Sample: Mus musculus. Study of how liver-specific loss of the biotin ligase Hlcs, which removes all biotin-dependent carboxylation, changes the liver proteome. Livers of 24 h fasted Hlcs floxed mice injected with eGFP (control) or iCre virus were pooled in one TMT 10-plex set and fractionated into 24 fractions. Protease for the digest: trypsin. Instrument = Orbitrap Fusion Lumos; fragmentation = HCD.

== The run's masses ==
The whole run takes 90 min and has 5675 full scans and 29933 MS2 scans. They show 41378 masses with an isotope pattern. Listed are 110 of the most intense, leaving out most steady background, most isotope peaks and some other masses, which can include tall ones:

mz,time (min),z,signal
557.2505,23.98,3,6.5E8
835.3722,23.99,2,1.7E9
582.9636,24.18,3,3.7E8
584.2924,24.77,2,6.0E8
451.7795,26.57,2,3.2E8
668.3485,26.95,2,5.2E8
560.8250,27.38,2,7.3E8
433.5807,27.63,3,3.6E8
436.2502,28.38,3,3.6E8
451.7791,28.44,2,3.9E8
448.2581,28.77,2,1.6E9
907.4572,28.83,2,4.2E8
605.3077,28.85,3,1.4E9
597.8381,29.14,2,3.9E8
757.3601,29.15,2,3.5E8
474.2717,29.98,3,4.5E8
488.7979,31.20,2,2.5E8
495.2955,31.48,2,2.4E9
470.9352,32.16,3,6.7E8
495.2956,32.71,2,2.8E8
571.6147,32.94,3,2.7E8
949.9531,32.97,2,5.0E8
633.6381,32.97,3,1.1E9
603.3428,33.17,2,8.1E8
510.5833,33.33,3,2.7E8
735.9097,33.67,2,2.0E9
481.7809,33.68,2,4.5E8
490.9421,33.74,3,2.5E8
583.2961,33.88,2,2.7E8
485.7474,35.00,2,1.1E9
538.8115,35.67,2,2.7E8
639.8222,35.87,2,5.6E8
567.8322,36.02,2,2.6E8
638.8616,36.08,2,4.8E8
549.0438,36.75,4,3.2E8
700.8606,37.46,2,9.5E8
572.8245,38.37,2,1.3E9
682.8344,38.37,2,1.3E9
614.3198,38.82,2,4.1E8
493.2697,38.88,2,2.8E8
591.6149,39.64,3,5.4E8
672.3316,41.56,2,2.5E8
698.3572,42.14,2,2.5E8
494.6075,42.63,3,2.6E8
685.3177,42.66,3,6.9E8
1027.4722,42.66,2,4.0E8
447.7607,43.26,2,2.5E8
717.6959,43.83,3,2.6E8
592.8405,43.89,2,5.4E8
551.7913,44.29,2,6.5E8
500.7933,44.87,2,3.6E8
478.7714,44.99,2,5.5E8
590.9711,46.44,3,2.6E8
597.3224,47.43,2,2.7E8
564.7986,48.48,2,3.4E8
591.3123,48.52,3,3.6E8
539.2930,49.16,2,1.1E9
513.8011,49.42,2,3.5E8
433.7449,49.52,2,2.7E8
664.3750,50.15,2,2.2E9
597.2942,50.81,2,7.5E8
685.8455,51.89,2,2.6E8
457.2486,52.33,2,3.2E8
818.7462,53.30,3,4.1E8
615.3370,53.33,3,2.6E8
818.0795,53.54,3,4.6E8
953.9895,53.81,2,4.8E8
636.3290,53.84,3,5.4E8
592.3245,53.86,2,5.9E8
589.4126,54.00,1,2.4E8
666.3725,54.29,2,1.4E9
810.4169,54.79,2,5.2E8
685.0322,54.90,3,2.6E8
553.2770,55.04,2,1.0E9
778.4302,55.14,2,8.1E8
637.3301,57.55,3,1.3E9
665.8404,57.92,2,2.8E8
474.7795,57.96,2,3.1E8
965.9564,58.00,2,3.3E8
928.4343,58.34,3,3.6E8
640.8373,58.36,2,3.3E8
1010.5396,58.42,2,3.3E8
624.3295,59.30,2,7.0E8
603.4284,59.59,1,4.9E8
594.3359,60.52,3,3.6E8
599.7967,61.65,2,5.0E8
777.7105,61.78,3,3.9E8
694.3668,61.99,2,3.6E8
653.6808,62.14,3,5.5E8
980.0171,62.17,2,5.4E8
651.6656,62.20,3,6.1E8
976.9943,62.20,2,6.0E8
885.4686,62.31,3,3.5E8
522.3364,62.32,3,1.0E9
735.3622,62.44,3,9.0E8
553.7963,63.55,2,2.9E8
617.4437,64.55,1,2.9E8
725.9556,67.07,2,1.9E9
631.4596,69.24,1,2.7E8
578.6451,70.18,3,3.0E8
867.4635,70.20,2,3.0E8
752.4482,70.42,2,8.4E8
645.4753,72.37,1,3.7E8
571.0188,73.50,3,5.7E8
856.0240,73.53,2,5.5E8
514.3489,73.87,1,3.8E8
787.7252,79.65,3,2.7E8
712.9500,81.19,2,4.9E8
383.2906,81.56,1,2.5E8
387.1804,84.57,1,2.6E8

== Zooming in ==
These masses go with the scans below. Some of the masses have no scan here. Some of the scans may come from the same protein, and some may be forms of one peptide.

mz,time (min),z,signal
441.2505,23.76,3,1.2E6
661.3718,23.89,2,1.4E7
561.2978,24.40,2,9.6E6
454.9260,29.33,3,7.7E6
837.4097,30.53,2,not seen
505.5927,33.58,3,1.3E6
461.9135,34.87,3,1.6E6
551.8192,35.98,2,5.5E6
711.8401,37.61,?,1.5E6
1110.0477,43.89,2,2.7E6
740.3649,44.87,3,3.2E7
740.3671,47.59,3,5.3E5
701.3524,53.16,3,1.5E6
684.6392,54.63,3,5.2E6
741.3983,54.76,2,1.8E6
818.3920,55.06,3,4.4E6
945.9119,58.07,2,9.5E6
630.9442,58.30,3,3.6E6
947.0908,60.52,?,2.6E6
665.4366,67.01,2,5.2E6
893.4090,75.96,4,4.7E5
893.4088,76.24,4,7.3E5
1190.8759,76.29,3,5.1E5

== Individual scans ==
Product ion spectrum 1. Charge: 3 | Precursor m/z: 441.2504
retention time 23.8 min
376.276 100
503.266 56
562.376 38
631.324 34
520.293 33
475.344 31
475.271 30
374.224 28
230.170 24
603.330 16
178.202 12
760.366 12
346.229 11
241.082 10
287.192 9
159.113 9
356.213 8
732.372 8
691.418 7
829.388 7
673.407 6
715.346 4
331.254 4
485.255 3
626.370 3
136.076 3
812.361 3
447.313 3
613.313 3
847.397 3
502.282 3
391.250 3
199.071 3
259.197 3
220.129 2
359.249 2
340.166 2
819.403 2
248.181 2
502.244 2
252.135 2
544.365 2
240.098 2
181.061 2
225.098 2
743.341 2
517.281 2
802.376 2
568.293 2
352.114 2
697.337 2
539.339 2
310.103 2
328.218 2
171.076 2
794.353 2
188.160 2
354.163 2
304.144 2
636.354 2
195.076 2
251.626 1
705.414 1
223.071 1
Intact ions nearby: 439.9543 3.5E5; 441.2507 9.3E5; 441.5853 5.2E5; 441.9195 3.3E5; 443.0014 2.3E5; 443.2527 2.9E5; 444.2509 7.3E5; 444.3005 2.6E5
Interpreted peaks: 376.276 is y1, 503.266 is b3, 562.376 is y3, 631.324 is b4, 475.344 is y2, 475.271 is a3, 374.224 is b2, 230.170 is cleaved tag, 603.330 is a4, 760.366 is b5, 346.229 is a2, 287.192 is b1, 356.213 is b2-H2O, 732.372 is a5, 691.418 is y4, 829.388 is b6-H2O, 673.407 is y4-H2O, 485.255 is b3-H2O, 613.313 is b4-H2O, 847.397 is b6, 259.197 is a1, 359.249 is y1-NH3, 819.403 is a6, 544.365 is y3-H2O, 743.341 is b5-NH3
Best hit: (tmt)-GSEQESVK(tmt)
Chance of being right: 0.99

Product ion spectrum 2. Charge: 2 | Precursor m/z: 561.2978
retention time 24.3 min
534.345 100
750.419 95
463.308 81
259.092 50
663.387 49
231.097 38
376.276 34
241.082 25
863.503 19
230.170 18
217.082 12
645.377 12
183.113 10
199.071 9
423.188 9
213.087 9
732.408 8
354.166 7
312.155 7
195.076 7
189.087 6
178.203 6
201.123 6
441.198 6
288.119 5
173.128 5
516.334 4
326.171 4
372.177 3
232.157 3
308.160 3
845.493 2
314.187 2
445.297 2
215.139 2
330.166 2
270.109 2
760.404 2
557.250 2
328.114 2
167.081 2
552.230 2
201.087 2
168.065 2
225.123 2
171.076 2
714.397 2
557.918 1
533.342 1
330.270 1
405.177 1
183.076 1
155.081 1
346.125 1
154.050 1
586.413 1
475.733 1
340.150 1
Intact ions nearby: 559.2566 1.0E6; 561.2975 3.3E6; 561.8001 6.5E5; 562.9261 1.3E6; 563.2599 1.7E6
Interpreted peaks: 534.345 is y3, 750.419 is y5, 463.308 is y2, 259.092 is b2, 663.387 is y4, 231.097 is a2, 376.276 is y1, 241.082 is b2-H2O, 863.503 is y6, 230.170 is cleaved tag, 217.082 is int. SE, 645.377 is y4-H2O, 183.113 is int. LS-H2O, 199.071 is int. SE-H2O, 732.408 is y5-H2O, 354.166 is b3-H2O, 312.155 is int. ELS-H2O, 189.087 is int. SE-CO, 201.123 is int. LS, 441.198 is b4-H2O, 288.119 is int. SEA, 173.128 is int. LS-CO, 516.334 is y3-H2O, 372.177 is b3, 845.493 is y6-H2O, 445.297 is y2-H2O, 330.166 is int. ELS, 270.109 is int. SEA-H2O, 201.087 is int. EA, 183.076 is int. EA-H2O
Best hit: EELSEASK(tmt)
Chance of being right: 0.99

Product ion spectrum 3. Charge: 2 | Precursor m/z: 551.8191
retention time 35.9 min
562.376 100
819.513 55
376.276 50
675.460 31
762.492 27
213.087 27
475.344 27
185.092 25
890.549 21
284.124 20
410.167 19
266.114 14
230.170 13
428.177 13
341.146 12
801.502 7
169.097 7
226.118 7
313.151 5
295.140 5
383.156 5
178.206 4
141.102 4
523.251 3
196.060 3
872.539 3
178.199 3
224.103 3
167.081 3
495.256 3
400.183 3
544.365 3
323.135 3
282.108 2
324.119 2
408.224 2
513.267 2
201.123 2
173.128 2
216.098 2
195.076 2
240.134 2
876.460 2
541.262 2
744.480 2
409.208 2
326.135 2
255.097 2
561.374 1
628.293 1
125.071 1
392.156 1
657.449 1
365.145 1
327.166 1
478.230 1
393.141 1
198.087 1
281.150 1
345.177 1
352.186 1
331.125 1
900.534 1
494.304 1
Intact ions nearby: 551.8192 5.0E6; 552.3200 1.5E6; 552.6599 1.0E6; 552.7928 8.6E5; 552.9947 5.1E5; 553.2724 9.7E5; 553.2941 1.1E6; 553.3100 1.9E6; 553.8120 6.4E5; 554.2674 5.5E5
Interpreted peaks: 562.376 is y3, 819.513 is y6, 376.276 is y1, 675.460 is y4, 762.492 is y5, 213.087 is b2, 475.344 is y2, 185.092 is a2, 890.549 is y7, 284.124 is b3, 410.167 is b5-H2O, 266.114 is b3-H2O, 230.170 is cleaved tag, 428.177 is b5, 341.146 is b4, 801.502 is y6-H2O, 169.097 is int. PA, 226.118 is int. PAG, 313.151 is a4, 141.102 is int. PA-CO, 523.251 is b6-H2O, 872.539 is y7-H2O, 400.183 is a5, 544.365 is y3-H2O, 323.135 is b4-H2O, 513.267 is a6, 201.123 is int. SI, 173.128 is int. SI-CO, 216.098 is int. AGS, 195.076 is b2-H2O, 541.262 is b6, 744.480 is y5-H2O, 628.293 is b7, 657.449 is y4-H2O, 198.087 is int. AGS-H2O, 345.177 is int. GSIS, 494.304 is y8++
Best hit: DPAGSISVK(tmt)
Chance of being right: 0.99

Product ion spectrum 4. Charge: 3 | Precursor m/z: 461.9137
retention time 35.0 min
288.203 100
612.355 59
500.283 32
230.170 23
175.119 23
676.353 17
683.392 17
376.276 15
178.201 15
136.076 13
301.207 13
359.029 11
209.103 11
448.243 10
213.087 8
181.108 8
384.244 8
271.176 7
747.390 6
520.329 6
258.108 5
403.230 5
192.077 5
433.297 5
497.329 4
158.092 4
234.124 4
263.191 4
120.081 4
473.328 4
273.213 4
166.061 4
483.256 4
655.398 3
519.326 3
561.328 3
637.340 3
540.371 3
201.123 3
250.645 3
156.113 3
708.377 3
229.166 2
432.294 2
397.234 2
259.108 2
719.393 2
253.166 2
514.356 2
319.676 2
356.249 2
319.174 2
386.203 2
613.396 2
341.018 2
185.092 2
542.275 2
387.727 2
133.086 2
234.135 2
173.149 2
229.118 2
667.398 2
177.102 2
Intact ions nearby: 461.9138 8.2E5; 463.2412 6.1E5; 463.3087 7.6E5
Interpreted peaks: 288.203 is y2, 612.355 is b4-CH4SO, 500.283 is y4, 230.170 is cleaved tag, 175.119 is y1, 676.353 is b4, 683.392 is b5-CH4SO, 301.207 is b1, 209.103 is int. AH, 448.243 is b2, 213.087 is int. PD, 181.108 is int. AH-CO, 384.244 is b2-CH4SO, 271.176 is y2-NH3, 747.390 is b5, 403.230 is y3, 497.329 is b3-CH4SO, 158.092 is y1-NH3, 273.213 is a1, 483.256 is y4-NH3, 561.328 is b3, 637.340 is y5, 201.123 is int. LD-CO, 250.645 is y4++, 708.377 is y6, 719.393 is a5, 319.174 is y5++, 386.203 is y3-NH3, 185.092 is int. PD-CO, 229.118 is int. LD
Best hit: (tmt)-AM(ox)LDAHPDIR
Chance of being right: 0.99

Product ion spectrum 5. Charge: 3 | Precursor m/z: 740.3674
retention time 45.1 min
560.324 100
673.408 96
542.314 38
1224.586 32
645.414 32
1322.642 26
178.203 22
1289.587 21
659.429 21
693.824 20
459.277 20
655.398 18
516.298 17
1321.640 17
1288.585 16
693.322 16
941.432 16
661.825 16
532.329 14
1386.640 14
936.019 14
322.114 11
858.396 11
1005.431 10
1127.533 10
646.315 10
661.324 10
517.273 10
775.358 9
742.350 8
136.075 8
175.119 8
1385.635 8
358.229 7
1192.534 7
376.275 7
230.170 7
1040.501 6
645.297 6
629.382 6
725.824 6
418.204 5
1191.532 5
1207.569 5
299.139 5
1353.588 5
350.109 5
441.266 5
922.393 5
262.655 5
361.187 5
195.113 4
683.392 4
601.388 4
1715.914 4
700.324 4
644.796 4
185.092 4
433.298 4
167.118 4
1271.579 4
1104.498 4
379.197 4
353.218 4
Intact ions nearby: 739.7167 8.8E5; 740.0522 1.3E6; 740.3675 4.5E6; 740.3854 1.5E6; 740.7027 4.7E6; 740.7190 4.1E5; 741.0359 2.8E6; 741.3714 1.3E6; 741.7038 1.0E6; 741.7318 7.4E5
Interpreted peaks: 560.324 is b4, 673.408 is b5, 542.314 is b4-H2O, 645.414 is a5, 1289.587 is y11-CH4SO M+1, 459.277 is b3, 655.398 is b5-H2O, 1288.585 is y11-CH4SO, 532.329 is a4, 858.396 is y7-CH4SO, 1005.431 is y8-CH4SO, 646.315 is y5, 517.273 is y4, 775.358 is y6, 175.119 is y1, 1385.635 is y12-CH4SO, 358.229 is b2, 1192.534 is y10-CH4SO M+1, 230.170 is cleaved tag, 418.204 is y3, 1191.532 is y10-CH4SO, 441.266 is b3-H2O, 922.393 is y7, 1104.498 is y9-CH4SO, 379.197 is int. PPPS
Best hit: (tmt)-GATTLPPPSVM(ox)M(ox)EEVNER
Chance of being right: 0.99

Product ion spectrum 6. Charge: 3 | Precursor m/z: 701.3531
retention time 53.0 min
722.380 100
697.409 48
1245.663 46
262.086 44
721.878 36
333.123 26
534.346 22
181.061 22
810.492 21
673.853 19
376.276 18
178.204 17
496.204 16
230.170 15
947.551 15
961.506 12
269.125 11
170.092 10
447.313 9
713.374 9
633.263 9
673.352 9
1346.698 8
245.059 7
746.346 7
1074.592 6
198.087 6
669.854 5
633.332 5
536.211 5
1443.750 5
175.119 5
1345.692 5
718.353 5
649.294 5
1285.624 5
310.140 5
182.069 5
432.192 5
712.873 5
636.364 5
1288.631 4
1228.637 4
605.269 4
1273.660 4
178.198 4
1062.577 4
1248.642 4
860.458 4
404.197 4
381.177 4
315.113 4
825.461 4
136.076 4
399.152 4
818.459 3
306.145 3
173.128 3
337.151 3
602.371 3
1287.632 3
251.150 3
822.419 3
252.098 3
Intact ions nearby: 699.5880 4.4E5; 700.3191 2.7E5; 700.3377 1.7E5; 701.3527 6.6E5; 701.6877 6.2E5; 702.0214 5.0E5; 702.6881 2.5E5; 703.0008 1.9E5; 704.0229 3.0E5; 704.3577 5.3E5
Interpreted peaks: 697.409 is y4, 262.086 is b2, 721.878 is y11++, 333.123 is b3, 534.346 is y3, 810.492 is y5, 376.276 is y1, 496.204 is int. PPDAD, 230.170 is cleaved tag, 947.551 is y6, 269.125 is b3-CH4SO, 447.313 is y2, 633.263 is int. PPDADH, 673.352 is y10++, 1346.698 is y10 M+1, 245.059 is b2-NH3, 198.087 is b2-CH4SO, 536.211 is int. PDADH, 1345.692 is y10, 649.294 is int. PDADHL, 310.140 is int. DPP, 432.192 is b4, 712.873 is y11-H2O++, 1062.577 is y7, 1248.642 is y9, 404.197 is a4, 381.177 is int. PPDA, 315.113 is b3-H2O, 136.076 is imm(Y), 399.152 is int. PDAD, 251.150 is int. HL
Best hit: NM(ox)AVLDPPDADHLYSAK(tmt)
Chance of being right: 0.99

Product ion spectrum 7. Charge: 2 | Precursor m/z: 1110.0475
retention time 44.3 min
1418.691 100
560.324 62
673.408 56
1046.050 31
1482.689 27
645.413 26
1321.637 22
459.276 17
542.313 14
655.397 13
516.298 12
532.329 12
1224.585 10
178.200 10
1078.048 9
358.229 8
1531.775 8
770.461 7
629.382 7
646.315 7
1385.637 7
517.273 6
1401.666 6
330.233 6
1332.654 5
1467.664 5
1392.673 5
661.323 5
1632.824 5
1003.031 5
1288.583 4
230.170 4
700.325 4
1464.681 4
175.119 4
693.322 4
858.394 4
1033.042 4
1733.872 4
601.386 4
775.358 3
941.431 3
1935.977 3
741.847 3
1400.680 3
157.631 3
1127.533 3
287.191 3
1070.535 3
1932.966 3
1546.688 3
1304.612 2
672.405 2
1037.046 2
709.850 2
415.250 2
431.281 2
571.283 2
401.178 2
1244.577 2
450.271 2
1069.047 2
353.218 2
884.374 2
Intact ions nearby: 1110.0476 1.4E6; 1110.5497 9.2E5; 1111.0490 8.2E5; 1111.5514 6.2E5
Same neutral mass as scan 5, at another charge. Recurring here: that scan's b2, b3, b4, b5, y1, y4, y5 and y6.
Interpreted peaks: 560.324 is b4, 673.408 is b5, 1482.689 is y13-CH4SO, 645.413 is a5, 459.276 is b3, 542.313 is b4-H2O, 655.397 is b5-H2O, 532.329 is a4, 1078.048 is precursor-CH4SO++, 358.229 is b2, 770.461 is b6, 646.315 is y5, 1385.637 is y12-CH4SO, 517.273 is y4, 330.233 is a2, 1288.583 is y11-CH4SO, 230.170 is cleaved tag, 175.119 is y1, 858.394 is y7-CH4SO, 775.358 is y6, 287.191 is b1, 1546.688 is y13, 431.281 is a3, 401.178 is y3-NH3
Best hit: (tmt)-GATTLPPPSVM(ox)M(ox)EEVNER
Chance of being right: 0.99

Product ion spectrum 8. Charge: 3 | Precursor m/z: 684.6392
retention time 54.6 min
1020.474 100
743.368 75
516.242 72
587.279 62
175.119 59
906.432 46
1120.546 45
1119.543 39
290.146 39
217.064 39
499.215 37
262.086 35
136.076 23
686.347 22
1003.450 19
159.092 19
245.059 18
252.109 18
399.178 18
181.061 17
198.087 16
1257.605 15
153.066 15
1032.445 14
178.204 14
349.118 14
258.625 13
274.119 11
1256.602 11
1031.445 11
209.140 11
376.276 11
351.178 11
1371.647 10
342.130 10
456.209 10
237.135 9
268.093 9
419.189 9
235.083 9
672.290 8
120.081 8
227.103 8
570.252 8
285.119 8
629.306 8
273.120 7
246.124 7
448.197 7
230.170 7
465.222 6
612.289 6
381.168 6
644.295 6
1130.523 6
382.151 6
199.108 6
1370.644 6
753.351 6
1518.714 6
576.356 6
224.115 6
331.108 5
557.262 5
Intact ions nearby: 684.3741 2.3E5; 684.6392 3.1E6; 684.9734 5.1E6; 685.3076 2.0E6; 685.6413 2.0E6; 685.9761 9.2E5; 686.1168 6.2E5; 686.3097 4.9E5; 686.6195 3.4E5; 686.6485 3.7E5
Interpreted peaks: 1020.474 is y9, 743.368 is y7, 516.242 is y4, 587.279 is y5, 175.119 is y1, 906.432 is y8, 1120.546 is y10 M+1, 1119.543 is y10, 290.146 is y2, 499.215 is y4-NH3, 262.086 is b2, 136.076 is imm(Y), 686.347 is y6, 1003.450 is y9-NH3, 159.092 is imm(W), 245.059 is b2-NH3, 252.109 is int. NH, 399.178 is int. FNH, 198.087 is b2-CH4SO, 1257.605 is y11 M+1, 1032.445 is b8, 349.118 is b3, 258.625 is y4++, 274.119 is int. SW, 1256.602 is y11, 209.140 is int. HV-CO, 351.178 is int. NHV, 342.130 is int. PED, 237.135 is int. HV, 419.189 is y3, 120.081 is imm(F), 227.103 is int. PE, 570.252 is y5-NH3, 285.119 is b3-CH4SO, 273.120 is y2-NH3, 246.124 is int. SW-CO, 448.197 is int. WFN, 465.222 is int. NHVN, 199.108 is int. PE-CO, 1370.644 is y12, 224.115 is int. NH-CO, 331.108 is b3-H2O
Best hit: M(ox)NSWFNHVNYGVAPEDR
Chance of being right: 0.99

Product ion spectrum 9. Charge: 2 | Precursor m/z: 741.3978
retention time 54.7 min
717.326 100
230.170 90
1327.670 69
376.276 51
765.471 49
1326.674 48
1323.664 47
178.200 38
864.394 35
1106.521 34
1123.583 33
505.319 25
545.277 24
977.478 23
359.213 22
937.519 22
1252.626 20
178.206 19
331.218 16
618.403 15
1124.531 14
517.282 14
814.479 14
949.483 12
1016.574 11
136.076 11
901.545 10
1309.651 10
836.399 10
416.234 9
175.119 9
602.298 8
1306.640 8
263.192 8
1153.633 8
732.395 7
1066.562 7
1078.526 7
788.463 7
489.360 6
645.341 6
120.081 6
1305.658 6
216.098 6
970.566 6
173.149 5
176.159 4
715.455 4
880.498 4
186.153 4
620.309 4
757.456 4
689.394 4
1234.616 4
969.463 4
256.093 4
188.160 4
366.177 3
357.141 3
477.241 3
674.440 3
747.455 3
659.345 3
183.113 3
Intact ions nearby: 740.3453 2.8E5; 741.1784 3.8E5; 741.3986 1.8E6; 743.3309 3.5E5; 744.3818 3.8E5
Interpreted peaks: 717.326 is b5, 230.170 is cleaved tag, 376.276 is y1, 765.471 is y4, 864.394 is b6, 1106.521 is b8, 1123.583 is y8, 505.319 is y2, 545.277 is b3, 977.478 is b7, 359.213 is b1, 937.519 is y6, 331.218 is a1, 618.403 is y3, 517.282 is a3, 949.483 is a7, 836.399 is a6, 416.234 is b2, 602.298 is b4, 732.395 is precursor-H2O++, 1066.562 is y7, 1078.526 is a8, 120.081 is imm(F), 880.498 is y5, 747.455 is y4-H2O
Best hit: (tmt)-EGEGDFLEK(tmt)
Chance of being right: 0.99

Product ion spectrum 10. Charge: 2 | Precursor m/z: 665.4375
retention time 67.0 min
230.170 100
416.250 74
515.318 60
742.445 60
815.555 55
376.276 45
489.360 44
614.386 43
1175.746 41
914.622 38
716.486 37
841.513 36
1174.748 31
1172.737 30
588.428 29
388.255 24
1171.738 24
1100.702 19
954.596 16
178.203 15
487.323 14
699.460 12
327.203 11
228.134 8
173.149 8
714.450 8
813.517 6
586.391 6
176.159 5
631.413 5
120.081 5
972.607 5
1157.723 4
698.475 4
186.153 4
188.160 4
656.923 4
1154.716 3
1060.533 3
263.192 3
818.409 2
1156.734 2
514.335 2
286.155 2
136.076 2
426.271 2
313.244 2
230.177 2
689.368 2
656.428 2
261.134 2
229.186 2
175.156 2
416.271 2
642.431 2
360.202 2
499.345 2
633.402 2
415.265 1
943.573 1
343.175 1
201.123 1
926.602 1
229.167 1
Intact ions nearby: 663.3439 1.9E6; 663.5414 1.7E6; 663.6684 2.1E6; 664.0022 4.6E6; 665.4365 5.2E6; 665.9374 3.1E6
Interpreted peaks: 230.170 is cleaved tag, 416.250 is b1, 515.318 is b2, 742.445 is b4, 815.555 is y5, 376.276 is y1, 489.360 is y2, 614.386 is b3, 914.622 is y6, 716.486 is y4, 841.513 is b5, 588.428 is y3, 388.255 is a1, 954.596 is b6, 487.323 is a2, 699.460 is y4-NH3, 327.203 is int. VVQ, 228.134 is int. VQ, 714.450 is a4, 813.517 is a5, 586.391 is a3, 698.475 is y4-H2O, 656.923 is precursor-NH3++, 426.271 is int. VVQV, 656.428 is precursor-H2O++, 926.602 is a6
Best hit: (tmt)-WVVQVLK(tmt)
Chance of being right: 0.99

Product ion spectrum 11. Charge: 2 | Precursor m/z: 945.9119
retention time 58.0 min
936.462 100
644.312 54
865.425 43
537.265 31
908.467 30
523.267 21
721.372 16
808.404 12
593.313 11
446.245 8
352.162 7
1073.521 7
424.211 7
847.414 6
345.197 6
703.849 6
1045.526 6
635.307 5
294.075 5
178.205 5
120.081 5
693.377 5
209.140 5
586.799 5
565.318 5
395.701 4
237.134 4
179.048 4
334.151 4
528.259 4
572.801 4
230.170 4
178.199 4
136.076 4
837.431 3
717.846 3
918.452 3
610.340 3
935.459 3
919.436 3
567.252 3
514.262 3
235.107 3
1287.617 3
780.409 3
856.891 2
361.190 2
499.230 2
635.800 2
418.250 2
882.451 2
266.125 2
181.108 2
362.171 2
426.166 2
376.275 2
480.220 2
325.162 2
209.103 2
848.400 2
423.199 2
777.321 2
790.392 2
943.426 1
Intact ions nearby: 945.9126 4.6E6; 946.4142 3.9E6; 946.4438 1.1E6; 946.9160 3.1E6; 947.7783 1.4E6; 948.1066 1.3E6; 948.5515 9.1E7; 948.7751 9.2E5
Interpreted peaks: 936.462 is b7, 644.312 is b10++, 865.425 is b6, 537.265 is b8++, 908.467 is a7, 721.372 is b4, 808.404 is b5, 593.313 is b3, 446.245 is b2, 352.162 is int. HVD, 1073.521 is b8, 847.414 is b6-H2O, 345.197 is b1, 1045.526 is a8, 635.307 is b10-H2O++, 294.075 is y2, 120.081 is imm(F), 693.377 is a4, 209.140 is int. HV-CO, 586.799 is b9++, 565.318 is a3, 237.134 is int. HV, 179.048 is y1, 528.259 is b8-H2O++, 230.170 is cleaved tag, 136.076 is imm(Y), 837.431 is a6, 717.846 is b11++, 918.452 is b7-H2O, 919.436 is b7-NH3, 1287.617 is b10, 780.409 is a5, 856.891 is b13++, 499.230 is int. HVDF, 635.800 is b10-NH3++, 418.250 is a2, 266.125 is int. GAH, 181.108 is int. AH-CO, 362.171 is int. VDF, 426.166 is int. DFY, 209.103 is int. AH, 848.400 is b6-NH3, 423.199 is int. AHVD, 790.392 is b5-H2O
Best hit: (tmt)-DTFQSGAHVDFYDC(cam)
Chance of being right: 0.99

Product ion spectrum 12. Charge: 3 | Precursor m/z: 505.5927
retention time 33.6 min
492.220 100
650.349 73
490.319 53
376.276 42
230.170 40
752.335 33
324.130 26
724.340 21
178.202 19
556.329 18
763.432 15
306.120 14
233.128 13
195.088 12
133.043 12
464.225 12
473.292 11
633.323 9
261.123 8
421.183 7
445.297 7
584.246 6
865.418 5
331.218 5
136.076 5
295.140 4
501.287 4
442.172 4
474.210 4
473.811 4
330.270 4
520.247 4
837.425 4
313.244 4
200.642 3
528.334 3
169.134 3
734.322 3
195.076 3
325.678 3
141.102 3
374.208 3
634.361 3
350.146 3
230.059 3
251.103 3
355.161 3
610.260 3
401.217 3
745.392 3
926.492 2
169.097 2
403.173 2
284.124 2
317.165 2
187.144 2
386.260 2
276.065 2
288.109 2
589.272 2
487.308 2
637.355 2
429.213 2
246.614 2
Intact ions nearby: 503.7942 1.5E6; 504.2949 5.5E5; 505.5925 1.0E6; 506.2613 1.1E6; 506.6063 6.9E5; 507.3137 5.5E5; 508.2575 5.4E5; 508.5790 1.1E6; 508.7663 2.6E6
Interpreted peaks: 492.220 is b5, 650.349 is y3, 490.319 is y2, 376.276 is y1, 230.170 is cleaved tag, 752.335 is b7, 324.130 is b3, 724.340 is a7, 763.432 is y4, 306.120 is b3-H2O, 233.128 is int. PY-CO, 195.088 is b2, 133.043 is imm(C(cam)), 464.225 is a5, 473.292 is y2-NH3, 633.323 is y3-NH3, 261.123 is int. PY, 421.183 is b4, 865.418 is b8, 136.076 is imm(Y), 295.140 is b6++, 474.210 is b5-H2O, 837.425 is a8, 734.322 is b7-H2O, 325.678 is y3++, 141.102 is int. PA-CO, 374.208 is int. PYL, 355.161 is int. GEPA, 926.492 is y5, 169.097 is int. PA, 403.173 is b4-H2O, 284.124 is int. GEP, 317.165 is y3-NH3++, 589.272 is b6, 429.213 is int. PAPY, 246.614 is b5++
Best hit: HGEPAPYLC(cam)NK(tmt)
Chance of being right: 0.99

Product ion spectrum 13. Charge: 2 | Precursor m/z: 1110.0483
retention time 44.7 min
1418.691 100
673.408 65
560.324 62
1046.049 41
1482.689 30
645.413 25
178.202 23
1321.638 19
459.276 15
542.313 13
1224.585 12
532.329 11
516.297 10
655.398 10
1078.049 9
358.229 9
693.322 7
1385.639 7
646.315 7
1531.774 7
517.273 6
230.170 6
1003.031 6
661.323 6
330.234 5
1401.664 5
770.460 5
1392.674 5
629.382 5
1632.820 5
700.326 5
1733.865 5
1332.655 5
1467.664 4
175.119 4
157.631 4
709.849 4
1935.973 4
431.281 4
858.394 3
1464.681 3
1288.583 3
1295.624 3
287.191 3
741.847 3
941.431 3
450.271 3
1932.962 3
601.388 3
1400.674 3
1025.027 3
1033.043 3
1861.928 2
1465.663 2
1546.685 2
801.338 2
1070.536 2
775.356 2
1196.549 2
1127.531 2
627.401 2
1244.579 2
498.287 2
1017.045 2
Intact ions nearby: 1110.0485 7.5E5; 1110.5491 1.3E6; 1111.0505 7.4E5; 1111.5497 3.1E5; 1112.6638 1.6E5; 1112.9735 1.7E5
The same precursor as scan 7 and at about the same time. The peaks in common include scan 7's b4, b5, b6, y1, y4, y5, y6 and y13.
Interpreted peaks: 673.408 is b5, 560.324 is b4, 1482.689 is y13-CH4SO, 645.413 is a5, 459.276 is b3, 542.313 is b4-H2O, 532.329 is a4, 655.398 is b5-H2O, 1078.049 is precursor-CH4SO++, 358.229 is b2, 1385.639 is y12-CH4SO, 646.315 is y5, 517.273 is y4, 230.170 is cleaved tag, 330.234 is a2, 770.460 is b6, 175.119 is y1, 431.281 is a3, 858.394 is y7-CH4SO, 1288.583 is y11-CH4SO, 287.191 is b1, 1546.685 is y13, 775.356 is y6
Best hit: (tmt)-GATTLPPPSVM(ox)M(ox)EEVNER
Chance of being right: 0.99

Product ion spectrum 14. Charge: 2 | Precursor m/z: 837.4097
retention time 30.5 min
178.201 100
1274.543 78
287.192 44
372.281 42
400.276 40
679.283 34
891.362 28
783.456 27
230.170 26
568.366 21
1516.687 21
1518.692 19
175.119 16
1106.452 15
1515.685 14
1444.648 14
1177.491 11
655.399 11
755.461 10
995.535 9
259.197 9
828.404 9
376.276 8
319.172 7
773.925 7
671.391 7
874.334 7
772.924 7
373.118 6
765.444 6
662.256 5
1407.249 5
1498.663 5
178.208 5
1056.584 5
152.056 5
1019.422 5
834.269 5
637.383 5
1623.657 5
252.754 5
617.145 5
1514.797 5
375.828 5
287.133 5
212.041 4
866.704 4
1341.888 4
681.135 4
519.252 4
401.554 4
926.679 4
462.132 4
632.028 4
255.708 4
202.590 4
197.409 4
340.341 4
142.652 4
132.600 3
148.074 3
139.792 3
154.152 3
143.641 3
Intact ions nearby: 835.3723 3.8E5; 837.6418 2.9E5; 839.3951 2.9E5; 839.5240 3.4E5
Interpreted peaks: 1274.543 is y11, 287.192 is b1, 372.281 is a2, 400.276 is b2, 679.283 is y5, 891.362 is y7, 783.456 is b6, 230.170 is cleaved tag, 568.366 is b4, 175.119 is y1, 1106.452 is y9, 1177.491 is y10, 655.399 is b5, 755.461 is a6, 995.535 is b8, 259.197 is a1, 828.404 is precursor-H2O++, 874.334 is y7-NH3, 373.118 is int. PDC(cam), 765.444 is b6-H2O, 662.256 is y5-NH3, 1019.422 is y8, 637.383 is b5-H2O, 287.133 is y2-NH3, 519.252 is y4
Best hit: (tmt)-GLPASQPDC(cam)SQER
Chance of being right: 0.99

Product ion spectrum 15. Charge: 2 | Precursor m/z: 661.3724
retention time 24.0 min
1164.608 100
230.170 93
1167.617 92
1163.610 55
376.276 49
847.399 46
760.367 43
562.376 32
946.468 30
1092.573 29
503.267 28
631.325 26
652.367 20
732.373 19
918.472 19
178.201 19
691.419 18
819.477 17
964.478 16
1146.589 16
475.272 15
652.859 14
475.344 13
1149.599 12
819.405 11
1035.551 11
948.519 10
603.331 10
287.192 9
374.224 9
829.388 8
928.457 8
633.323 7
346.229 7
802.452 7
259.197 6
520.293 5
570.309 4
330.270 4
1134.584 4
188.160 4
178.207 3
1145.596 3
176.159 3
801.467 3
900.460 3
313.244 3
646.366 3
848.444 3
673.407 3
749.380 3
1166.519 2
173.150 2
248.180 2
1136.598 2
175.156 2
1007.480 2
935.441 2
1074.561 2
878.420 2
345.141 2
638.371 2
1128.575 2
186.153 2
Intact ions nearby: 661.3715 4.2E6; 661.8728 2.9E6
The same neutral mass as scan 1, at another charge and at about the same time. Recurring here: scan 1's b3, b4, b5, b6, y1, y2, y3 and y4.
Interpreted peaks: 230.170 is cleaved tag, 376.276 is y1, 847.399 is b6, 760.367 is b5, 562.376 is y3, 946.468 is b7, 503.267 is b3, 631.325 is b4, 652.367 is precursor-H2O++, 732.373 is a5, 918.472 is a7, 691.419 is y4, 819.477 is y5, 475.272 is a3, 652.859 is precursor-NH3++, 475.344 is y2, 819.405 is a6, 1035.551 is y7, 948.519 is y6, 603.331 is a4, 287.192 is b1, 374.224 is b2, 829.388 is b6-H2O, 928.457 is b7-H2O, 346.229 is a2, 802.452 is y5-NH3, 259.197 is a1, 801.467 is y5-H2O, 673.407 is y4-H2O, 345.141 is int. SEQ
Best hit: (tmt)-GSEQESVK(tmt)
Chance of being right: 0.99

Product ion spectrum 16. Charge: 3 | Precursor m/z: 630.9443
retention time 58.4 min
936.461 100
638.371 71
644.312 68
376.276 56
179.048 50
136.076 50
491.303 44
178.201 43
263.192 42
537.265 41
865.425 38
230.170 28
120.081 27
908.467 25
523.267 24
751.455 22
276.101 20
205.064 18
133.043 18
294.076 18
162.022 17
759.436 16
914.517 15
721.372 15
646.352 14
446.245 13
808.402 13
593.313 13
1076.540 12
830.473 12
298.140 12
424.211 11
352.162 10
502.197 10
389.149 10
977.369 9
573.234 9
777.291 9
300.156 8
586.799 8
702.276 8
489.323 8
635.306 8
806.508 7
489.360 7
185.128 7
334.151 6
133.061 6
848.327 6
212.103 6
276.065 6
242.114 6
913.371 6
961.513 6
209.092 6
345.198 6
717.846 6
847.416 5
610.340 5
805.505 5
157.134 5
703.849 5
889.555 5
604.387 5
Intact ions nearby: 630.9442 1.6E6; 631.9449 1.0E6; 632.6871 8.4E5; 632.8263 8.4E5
The same neutral mass as scan 11, in a different charge state and at about the same time. The peaks in common include scan 11's b6, b7, b8++, b9++, b10++, b11++, y1 and y2.
Interpreted peaks: 936.461 is b7, 644.312 is b10++, 179.048 is y1, 136.076 is imm(Y), 537.265 is b8++, 865.425 is b6, 230.170 is cleaved tag, 120.081 is imm(F), 908.467 is a7, 133.043 is imm(C(cam)), 294.076 is y2, 721.372 is b4, 446.245 is b2, 808.402 is b5, 593.313 is b3, 352.162 is int. HVD, 586.799 is b9++, 635.306 is b10-H2O++, 276.065 is y2-H2O, 345.198 is b1, 717.846 is b11++, 847.416 is b6-H2O
Best hit: (tmt)-DTFQSGAHVDFYDC(cam)
Chance of being right: 0.99

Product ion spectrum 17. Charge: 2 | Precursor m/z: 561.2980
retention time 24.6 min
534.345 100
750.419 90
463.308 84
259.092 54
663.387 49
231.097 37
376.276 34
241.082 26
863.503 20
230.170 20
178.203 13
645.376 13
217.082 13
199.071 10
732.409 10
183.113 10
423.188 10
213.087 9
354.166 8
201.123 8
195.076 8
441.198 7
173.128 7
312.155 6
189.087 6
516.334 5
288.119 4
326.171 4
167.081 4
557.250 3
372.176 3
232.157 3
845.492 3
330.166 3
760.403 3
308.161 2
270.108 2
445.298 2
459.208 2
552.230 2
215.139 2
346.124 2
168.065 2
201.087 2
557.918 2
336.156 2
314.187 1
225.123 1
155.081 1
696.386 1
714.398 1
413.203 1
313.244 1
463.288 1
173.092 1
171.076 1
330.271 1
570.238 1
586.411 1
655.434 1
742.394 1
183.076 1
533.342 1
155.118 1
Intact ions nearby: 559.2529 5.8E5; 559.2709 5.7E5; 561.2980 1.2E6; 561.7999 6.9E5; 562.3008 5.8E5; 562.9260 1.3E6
The same precursor as scan 2 and at about the same time. Recurring here: scan 2's b2, b3, y1, y2, y3, y4, y5 and y6.
Interpreted peaks: 534.345 is y3, 750.419 is y5, 463.308 is y2, 259.092 is b2, 663.387 is y4, 231.097 is a2, 376.276 is y1, 241.082 is b2-H2O, 863.503 is y6, 230.170 is cleaved tag, 645.376 is y4-H2O, 217.082 is int. SE, 199.071 is int. SE-H2O, 732.409 is y5-H2O, 183.113 is int. LS-H2O, 354.166 is b3-H2O, 201.123 is int. LS, 441.198 is b4-H2O, 173.128 is int. LS-CO, 312.155 is int. ELS-H2O, 189.087 is int. SE-CO, 516.334 is y3-H2O, 288.119 is int. SEA, 372.176 is b3, 845.492 is y6-H2O, 330.166 is int. ELS, 270.108 is int. SEA-H2O, 445.298 is y2-H2O, 459.208 is b4, 201.087 is int. EA, 173.092 is int. EA-CO, 570.238 is b5-H2O, 183.076 is int. EA-H2O
Best hit: EELSEASK(tmt)
Chance of being right: 0.99

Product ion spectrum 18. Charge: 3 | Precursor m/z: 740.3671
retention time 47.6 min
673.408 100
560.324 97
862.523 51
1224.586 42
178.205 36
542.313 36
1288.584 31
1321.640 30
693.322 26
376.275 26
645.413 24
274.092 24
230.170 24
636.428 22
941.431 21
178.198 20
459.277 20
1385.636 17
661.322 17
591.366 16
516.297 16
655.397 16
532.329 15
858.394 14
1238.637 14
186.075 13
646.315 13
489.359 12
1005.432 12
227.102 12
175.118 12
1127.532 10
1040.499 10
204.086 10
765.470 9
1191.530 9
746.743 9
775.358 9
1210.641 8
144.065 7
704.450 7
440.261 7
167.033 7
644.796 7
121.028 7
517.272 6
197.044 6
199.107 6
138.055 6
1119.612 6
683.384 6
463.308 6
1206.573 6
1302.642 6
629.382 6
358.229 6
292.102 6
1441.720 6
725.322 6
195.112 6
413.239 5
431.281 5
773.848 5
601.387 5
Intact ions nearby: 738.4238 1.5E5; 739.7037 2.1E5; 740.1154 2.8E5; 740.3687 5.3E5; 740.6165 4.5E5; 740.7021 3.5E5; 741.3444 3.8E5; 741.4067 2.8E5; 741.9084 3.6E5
The same precursor as scan 5, but 2 min later. The peaks in common include scan 5's b2, b3, b4, b5, y1, y4, y5 and y6.
Interpreted peaks: 673.408 is b5, 560.324 is b4, 542.313 is b4-H2O, 1288.584 is y11-CH4SO, 693.322 is y12-CH4SO++, 645.413 is a5, 230.170 is cleaved tag, 459.277 is b3, 1385.636 is y12-CH4SO, 655.397 is b5-H2O, 532.329 is a4, 858.394 is y7-CH4SO, 646.315 is y5, 1005.432 is y8-CH4SO, 175.118 is y1, 1191.530 is y10-CH4SO, 775.358 is y6, 517.272 is y4, 358.229 is b2, 725.322 is y12++, 413.239 is int. TTLP, 431.281 is a3, 773.848 is y13++
Best hit: (tmt)-GATTLPPPSVM(ox)M(ox)EEVNER
Chance of being right: 0.99

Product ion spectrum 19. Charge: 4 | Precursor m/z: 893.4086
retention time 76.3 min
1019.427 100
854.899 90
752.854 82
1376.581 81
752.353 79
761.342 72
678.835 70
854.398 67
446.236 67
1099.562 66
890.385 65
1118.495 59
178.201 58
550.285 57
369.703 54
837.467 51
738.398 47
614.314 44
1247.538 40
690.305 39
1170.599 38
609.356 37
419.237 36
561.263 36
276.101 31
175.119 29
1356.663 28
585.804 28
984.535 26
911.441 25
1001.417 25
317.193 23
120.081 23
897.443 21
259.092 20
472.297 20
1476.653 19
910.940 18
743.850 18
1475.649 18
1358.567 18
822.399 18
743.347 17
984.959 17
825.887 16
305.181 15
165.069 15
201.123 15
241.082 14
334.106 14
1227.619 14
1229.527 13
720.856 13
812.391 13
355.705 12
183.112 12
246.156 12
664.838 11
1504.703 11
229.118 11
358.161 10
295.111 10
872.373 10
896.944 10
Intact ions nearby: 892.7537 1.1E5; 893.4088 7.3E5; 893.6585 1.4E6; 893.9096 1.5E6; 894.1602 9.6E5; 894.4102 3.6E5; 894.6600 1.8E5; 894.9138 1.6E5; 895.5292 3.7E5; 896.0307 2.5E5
Interpreted peaks: 1019.427 is y9, 854.899 is b13++ M+1, 752.854 is b11++ M+1, 1376.581 is y12, 752.353 is b11++, 761.342 is y7, 678.835 is b10++, 854.398 is b13++, 446.236 is y4, 1099.562 is b7, 890.385 is y8, 1118.495 is y10, 550.285 is b7++, 369.703 is b4++, 837.467 is b5, 738.398 is b4, 614.314 is b9++, 1247.538 is y11, 690.305 is y6, 1170.599 is b8, 609.356 is b3, 419.237 is b5++, 561.263 is y5, 276.101 is int. M(ox)Q, 175.119 is y1, 1356.663 is b10, 585.804 is b8++, 984.535 is b6, 911.441 is b14++ M+1, 1001.417 is y9-H2O, 317.193 is y3, 120.081 is imm(F), 259.092 is int. EE, 472.297 is b2, 1476.653 is y13 M+1, 910.940 is b14++, 743.850 is b11-H2O++ M+1, 1475.649 is y13, 1358.567 is y12-H2O, 743.347 is b11-H2O++, 825.887 is b12++, 305.181 is b3++, 201.123 is int. EV-CO, 241.082 is int. EE-H2O, 334.106 is int. GEM(ox), 1227.619 is b9, 1229.527 is y11-H2O, 246.156 is y2, 229.118 is int. EV, 358.161 is int. VEE, 295.111 is int. M(ox)F, 872.373 is y8-H2O
Best hit: (tmt)-LEHEVFDAGEM(ox)FGIM(ox)QVEEVEEAEDEAAR
Chance of being right: 0.99

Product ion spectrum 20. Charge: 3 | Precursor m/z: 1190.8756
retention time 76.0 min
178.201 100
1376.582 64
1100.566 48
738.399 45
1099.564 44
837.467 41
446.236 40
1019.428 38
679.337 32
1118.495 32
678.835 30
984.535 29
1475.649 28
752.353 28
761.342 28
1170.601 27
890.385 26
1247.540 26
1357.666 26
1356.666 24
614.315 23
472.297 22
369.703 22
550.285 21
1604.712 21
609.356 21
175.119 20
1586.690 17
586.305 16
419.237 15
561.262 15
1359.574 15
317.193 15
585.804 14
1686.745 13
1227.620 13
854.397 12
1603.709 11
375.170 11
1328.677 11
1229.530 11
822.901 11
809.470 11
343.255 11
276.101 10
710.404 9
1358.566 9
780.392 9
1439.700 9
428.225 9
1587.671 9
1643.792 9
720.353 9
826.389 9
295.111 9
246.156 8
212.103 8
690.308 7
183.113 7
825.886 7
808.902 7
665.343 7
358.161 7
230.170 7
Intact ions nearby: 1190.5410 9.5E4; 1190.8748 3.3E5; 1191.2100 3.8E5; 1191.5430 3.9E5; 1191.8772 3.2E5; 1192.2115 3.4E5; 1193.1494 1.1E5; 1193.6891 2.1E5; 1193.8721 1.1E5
Same neutral mass as scan 19, in a different charge state and at about the same time. Shared peaks include scan 19's y6, y7, y8, y9, y10, y11, y12 and y13.
Interpreted peaks: 1376.582 is y12, 1100.566 is b7 M+1, 738.399 is b4, 1099.564 is b7, 837.467 is b5, 446.236 is y4, 1019.428 is y9, 679.337 is b10++ M+1, 1118.495 is y10, 678.835 is b10++, 984.535 is b6, 1475.649 is y13, 752.353 is b11++, 761.342 is y7, 1170.601 is b8, 890.385 is y8, 1247.540 is y11, 1357.666 is b10 M+1, 1356.666 is b10, 614.315 is b9++, 472.297 is b2, 369.703 is b4++, 550.285 is b7++, 1604.712 is y14 M+1, 609.356 is b3, 175.119 is y1, 1586.690 is y14-NH3, 586.305 is b8++ M+1, 419.237 is b5++, 561.262 is y5, 1359.574 is y12-H2O M+1, 317.193 is y3, 585.804 is b8++, 1686.745 is y15-CH4SO, 1227.620 is b9, 854.397 is b13++, 1603.709 is y14, 375.170 is int. M(ox)QV, 1328.677 is a10, 1229.530 is y11-H2O, 809.470 is a5, 343.255 is b1, 276.101 is int. M(ox)Q, 710.404 is a4, 1358.566 is y12-H2O, 1439.700 is b11-CH4SO, 428.225 is y4-H2O, 1643.792 is b13-CH4SO, 826.389 is b12++ M+1, 295.111 is int. M(ox)F, 246.156 is y2, 690.308 is y6, 825.886 is b12++, 358.161 is int. VEE, 230.170 is cleaved tag
Best hit: (tmt)-LEHEVFDAGEM(ox)FGIM(ox)QVEEVEEAEDEAAR
Chance of being right: 0.99

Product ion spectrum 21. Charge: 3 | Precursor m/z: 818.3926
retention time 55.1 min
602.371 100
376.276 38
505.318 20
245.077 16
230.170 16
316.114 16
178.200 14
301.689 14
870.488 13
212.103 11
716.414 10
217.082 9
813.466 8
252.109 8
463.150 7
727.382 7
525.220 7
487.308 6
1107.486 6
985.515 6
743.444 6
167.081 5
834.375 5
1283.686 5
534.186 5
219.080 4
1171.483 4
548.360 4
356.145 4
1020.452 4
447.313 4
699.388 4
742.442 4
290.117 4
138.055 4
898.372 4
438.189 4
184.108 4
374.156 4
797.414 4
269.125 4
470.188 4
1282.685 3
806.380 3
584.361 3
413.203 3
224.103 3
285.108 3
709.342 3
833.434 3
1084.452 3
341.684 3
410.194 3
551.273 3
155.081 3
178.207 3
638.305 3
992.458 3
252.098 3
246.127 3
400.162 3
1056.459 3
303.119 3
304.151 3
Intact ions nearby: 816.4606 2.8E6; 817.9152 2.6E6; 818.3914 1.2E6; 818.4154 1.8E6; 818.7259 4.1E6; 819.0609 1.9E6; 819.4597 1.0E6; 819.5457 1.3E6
Interpreted peaks: 602.371 is y3, 376.276 is y1, 505.318 is y2, 245.077 is b2, 230.170 is cleaved tag, 316.114 is b3, 301.689 is y3++, 870.488 is y6, 212.103 is int. PN, 716.414 is y4, 217.082 is a2, 813.466 is y5, 252.109 is int. GGH, 463.150 is b4, 487.308 is y2-H2O, 1107.486 is b11-CH4SO, 985.515 is y7, 834.375 is b9-CH4SO, 1283.686 is y10 M+1, 534.186 is b5, 219.080 is int. AM(ox), 1171.483 is b11, 1020.452 is b10-CH4SO, 699.388 is y4-NH3, 290.117 is int. AM(ox)A, 898.372 is b9, 438.189 is int. GGHW, 184.108 is int. PN-CO, 269.125 is int. GPN, 470.188 is b5-CH4SO, 1282.685 is y10, 584.361 is y3-H2O, 413.203 is int. PSLD, 1084.452 is b10, 155.081 is int. GP, 1056.459 is a10
Best hit: DEAM(ox)AIGGHWSPSLDGPNPEK(tmt)
Chance of being right: 0.99

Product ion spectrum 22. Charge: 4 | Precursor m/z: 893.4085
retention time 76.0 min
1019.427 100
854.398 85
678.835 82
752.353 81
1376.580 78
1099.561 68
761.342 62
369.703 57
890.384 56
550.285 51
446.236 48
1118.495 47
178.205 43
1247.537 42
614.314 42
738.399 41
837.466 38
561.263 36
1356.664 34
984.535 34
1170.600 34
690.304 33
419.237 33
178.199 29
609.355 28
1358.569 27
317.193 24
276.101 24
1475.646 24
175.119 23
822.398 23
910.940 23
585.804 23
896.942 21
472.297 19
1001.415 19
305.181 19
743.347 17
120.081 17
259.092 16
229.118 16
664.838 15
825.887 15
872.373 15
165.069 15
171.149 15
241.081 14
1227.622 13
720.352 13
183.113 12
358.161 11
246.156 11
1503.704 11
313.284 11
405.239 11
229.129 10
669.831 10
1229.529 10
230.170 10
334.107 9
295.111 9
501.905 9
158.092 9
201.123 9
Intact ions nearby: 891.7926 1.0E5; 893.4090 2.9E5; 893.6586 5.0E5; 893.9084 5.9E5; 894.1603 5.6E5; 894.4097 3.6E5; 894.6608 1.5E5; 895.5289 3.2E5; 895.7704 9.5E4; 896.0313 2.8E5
The same neutral mass as scan 20, at another charge and at about the same time. Recurring here: that scan's y6, y7, y8, y9, y10, y11, y12 and y13.
Interpreted peaks: 1019.427 is y9, 854.398 is b13++, 678.835 is b10++, 752.353 is b11++, 1376.580 is y12, 1099.561 is b7, 761.342 is y7, 369.703 is b4++, 890.384 is y8, 550.285 is b7++, 446.236 is y4, 1118.495 is y10, 1247.537 is y11, 614.314 is b9++, 738.399 is b4, 837.466 is b5, 561.263 is y5, 1356.664 is b10, 984.535 is b6, 1170.600 is b8, 690.304 is y6, 419.237 is b5++, 609.355 is b3, 1358.569 is y12-H2O, 317.193 is y3, 276.101 is int. M(ox)Q, 1475.646 is y13, 175.119 is y1, 910.940 is b14++, 585.804 is b8++, 472.297 is b2, 1001.415 is y9-H2O, 305.181 is b3++, 743.347 is b11-H2O++, 120.081 is imm(F), 259.092 is int. EE, 229.118 is int. EV, 825.887 is b12++, 872.373 is y8-H2O, 241.081 is int. EE-H2O, 1227.622 is b9, 358.161 is int. VEE, 246.156 is y2, 1503.704 is b11, 229.129 is y2-NH3, 669.831 is b10-H2O++, 1229.529 is y11-H2O, 230.170 is cleaved tag, 334.107 is int. GEM(ox), 295.111 is int. M(ox)F, 158.092 is y1-NH3, 201.123 is int. EV-CO
Best hit: (tmt)-LEHEVFDAGEM(ox)FGIM(ox)QVEEVEEAEDEAAR
Chance of being right: 0.99

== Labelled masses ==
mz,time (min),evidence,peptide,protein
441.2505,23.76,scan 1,(tmt)-GSEQESVK(tmt),Prkaca
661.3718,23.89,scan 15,(tmt)-GSEQESVK(tmt),Prkaca
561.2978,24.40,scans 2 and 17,EELSEASK(tmt),Cobll1
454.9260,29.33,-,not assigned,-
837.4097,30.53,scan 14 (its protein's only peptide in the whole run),(tmt)-GLPASQPDC(cam)SQER,Uncharacterized protein C10orf143 homolog (Q9CX25) (rests on one peptide)
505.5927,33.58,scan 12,HGEPAPYLC(cam)NK(tmt),Tpst1
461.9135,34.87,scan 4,(tmt)-AM(ox)LDAHPDIR,Tpst1
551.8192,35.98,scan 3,DPAGSISVK(tmt),Cobll1
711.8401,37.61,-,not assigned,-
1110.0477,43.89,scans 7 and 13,(tmt)-GATTLPPPSVM(ox)M(ox)EEVNER,Fmo1
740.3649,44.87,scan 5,(tmt)-GATTLPPPSVM(ox)M(ox)EEVNER,Fmo1
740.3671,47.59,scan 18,(tmt)-GATTLPPPSVM(ox)M(ox)EEVNER,Fmo1
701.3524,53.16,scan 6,NM(ox)AVLDPPDADHLYSAK(tmt),Ccar1
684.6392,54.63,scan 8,M(ox)NSWFNHVNYGVAPEDR,Fmo1
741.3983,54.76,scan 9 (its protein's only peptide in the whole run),(tmt)-EGEGDFLEK(tmt),Mtr (rests on one peptide)
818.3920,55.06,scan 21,DEAM(ox)AIGGHWSPSLDGPNPEK(tmt),Ccar1
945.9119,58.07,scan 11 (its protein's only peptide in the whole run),(tmt)-DTFQSGAHVDFYDC(cam),Spr (rests on one peptide)
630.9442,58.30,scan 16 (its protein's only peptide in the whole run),(tmt)-DTFQSGAHVDFYDC(cam),Spr (rests on one peptide)
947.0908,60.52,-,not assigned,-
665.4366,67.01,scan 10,(tmt)-WVVQVLK(tmt),Fmo1
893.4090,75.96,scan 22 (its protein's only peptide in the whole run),(tmt)-LEHEVFDAGEM(ox)FGIM(ox)QVEEVEEAEDEAAR,Ttll12 (rests on one peptide)
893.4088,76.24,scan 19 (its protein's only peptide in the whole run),(tmt)-LEHEVFDAGEM(ox)FGIM(ox)QVEEVEEAEDEAAR,Ttll12 (rests on one peptide)
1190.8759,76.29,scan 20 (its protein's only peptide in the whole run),(tmt)-LEHEVFDAGEM(ox)FGIM(ox)QVEEVEEAEDEAAR,Ttll12 (rests on one peptide)

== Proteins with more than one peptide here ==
- Scans 2, 3 and 17: 2 peptides of Cordon-bleu protein-like 1 (Cobll1, Q3UMF0). These scans cover residues 504-520 of its 1273 residues.
- Scans 4 and 12: 2 peptides of Protein-tyrosine sulfotransferase 1 (Tpst1, O70281). These scans cover residues 87-96 and 149-159 of its 370 residues.
- Scans 5, 7, 8, 10, 13 and 18: 3 peptides of Flavin-containing monooxygenase 1 (Fmo1, P50285). These scans cover residues 260-276 and 388-412 of its 532 residues.
- Scans 6 and 21: 2 peptides of Cell division cycle and apoptosis regulator protein 1 (Ccar1, Q8CH18). These scans cover residues 429-445 and 492-512 of its 1146 residues.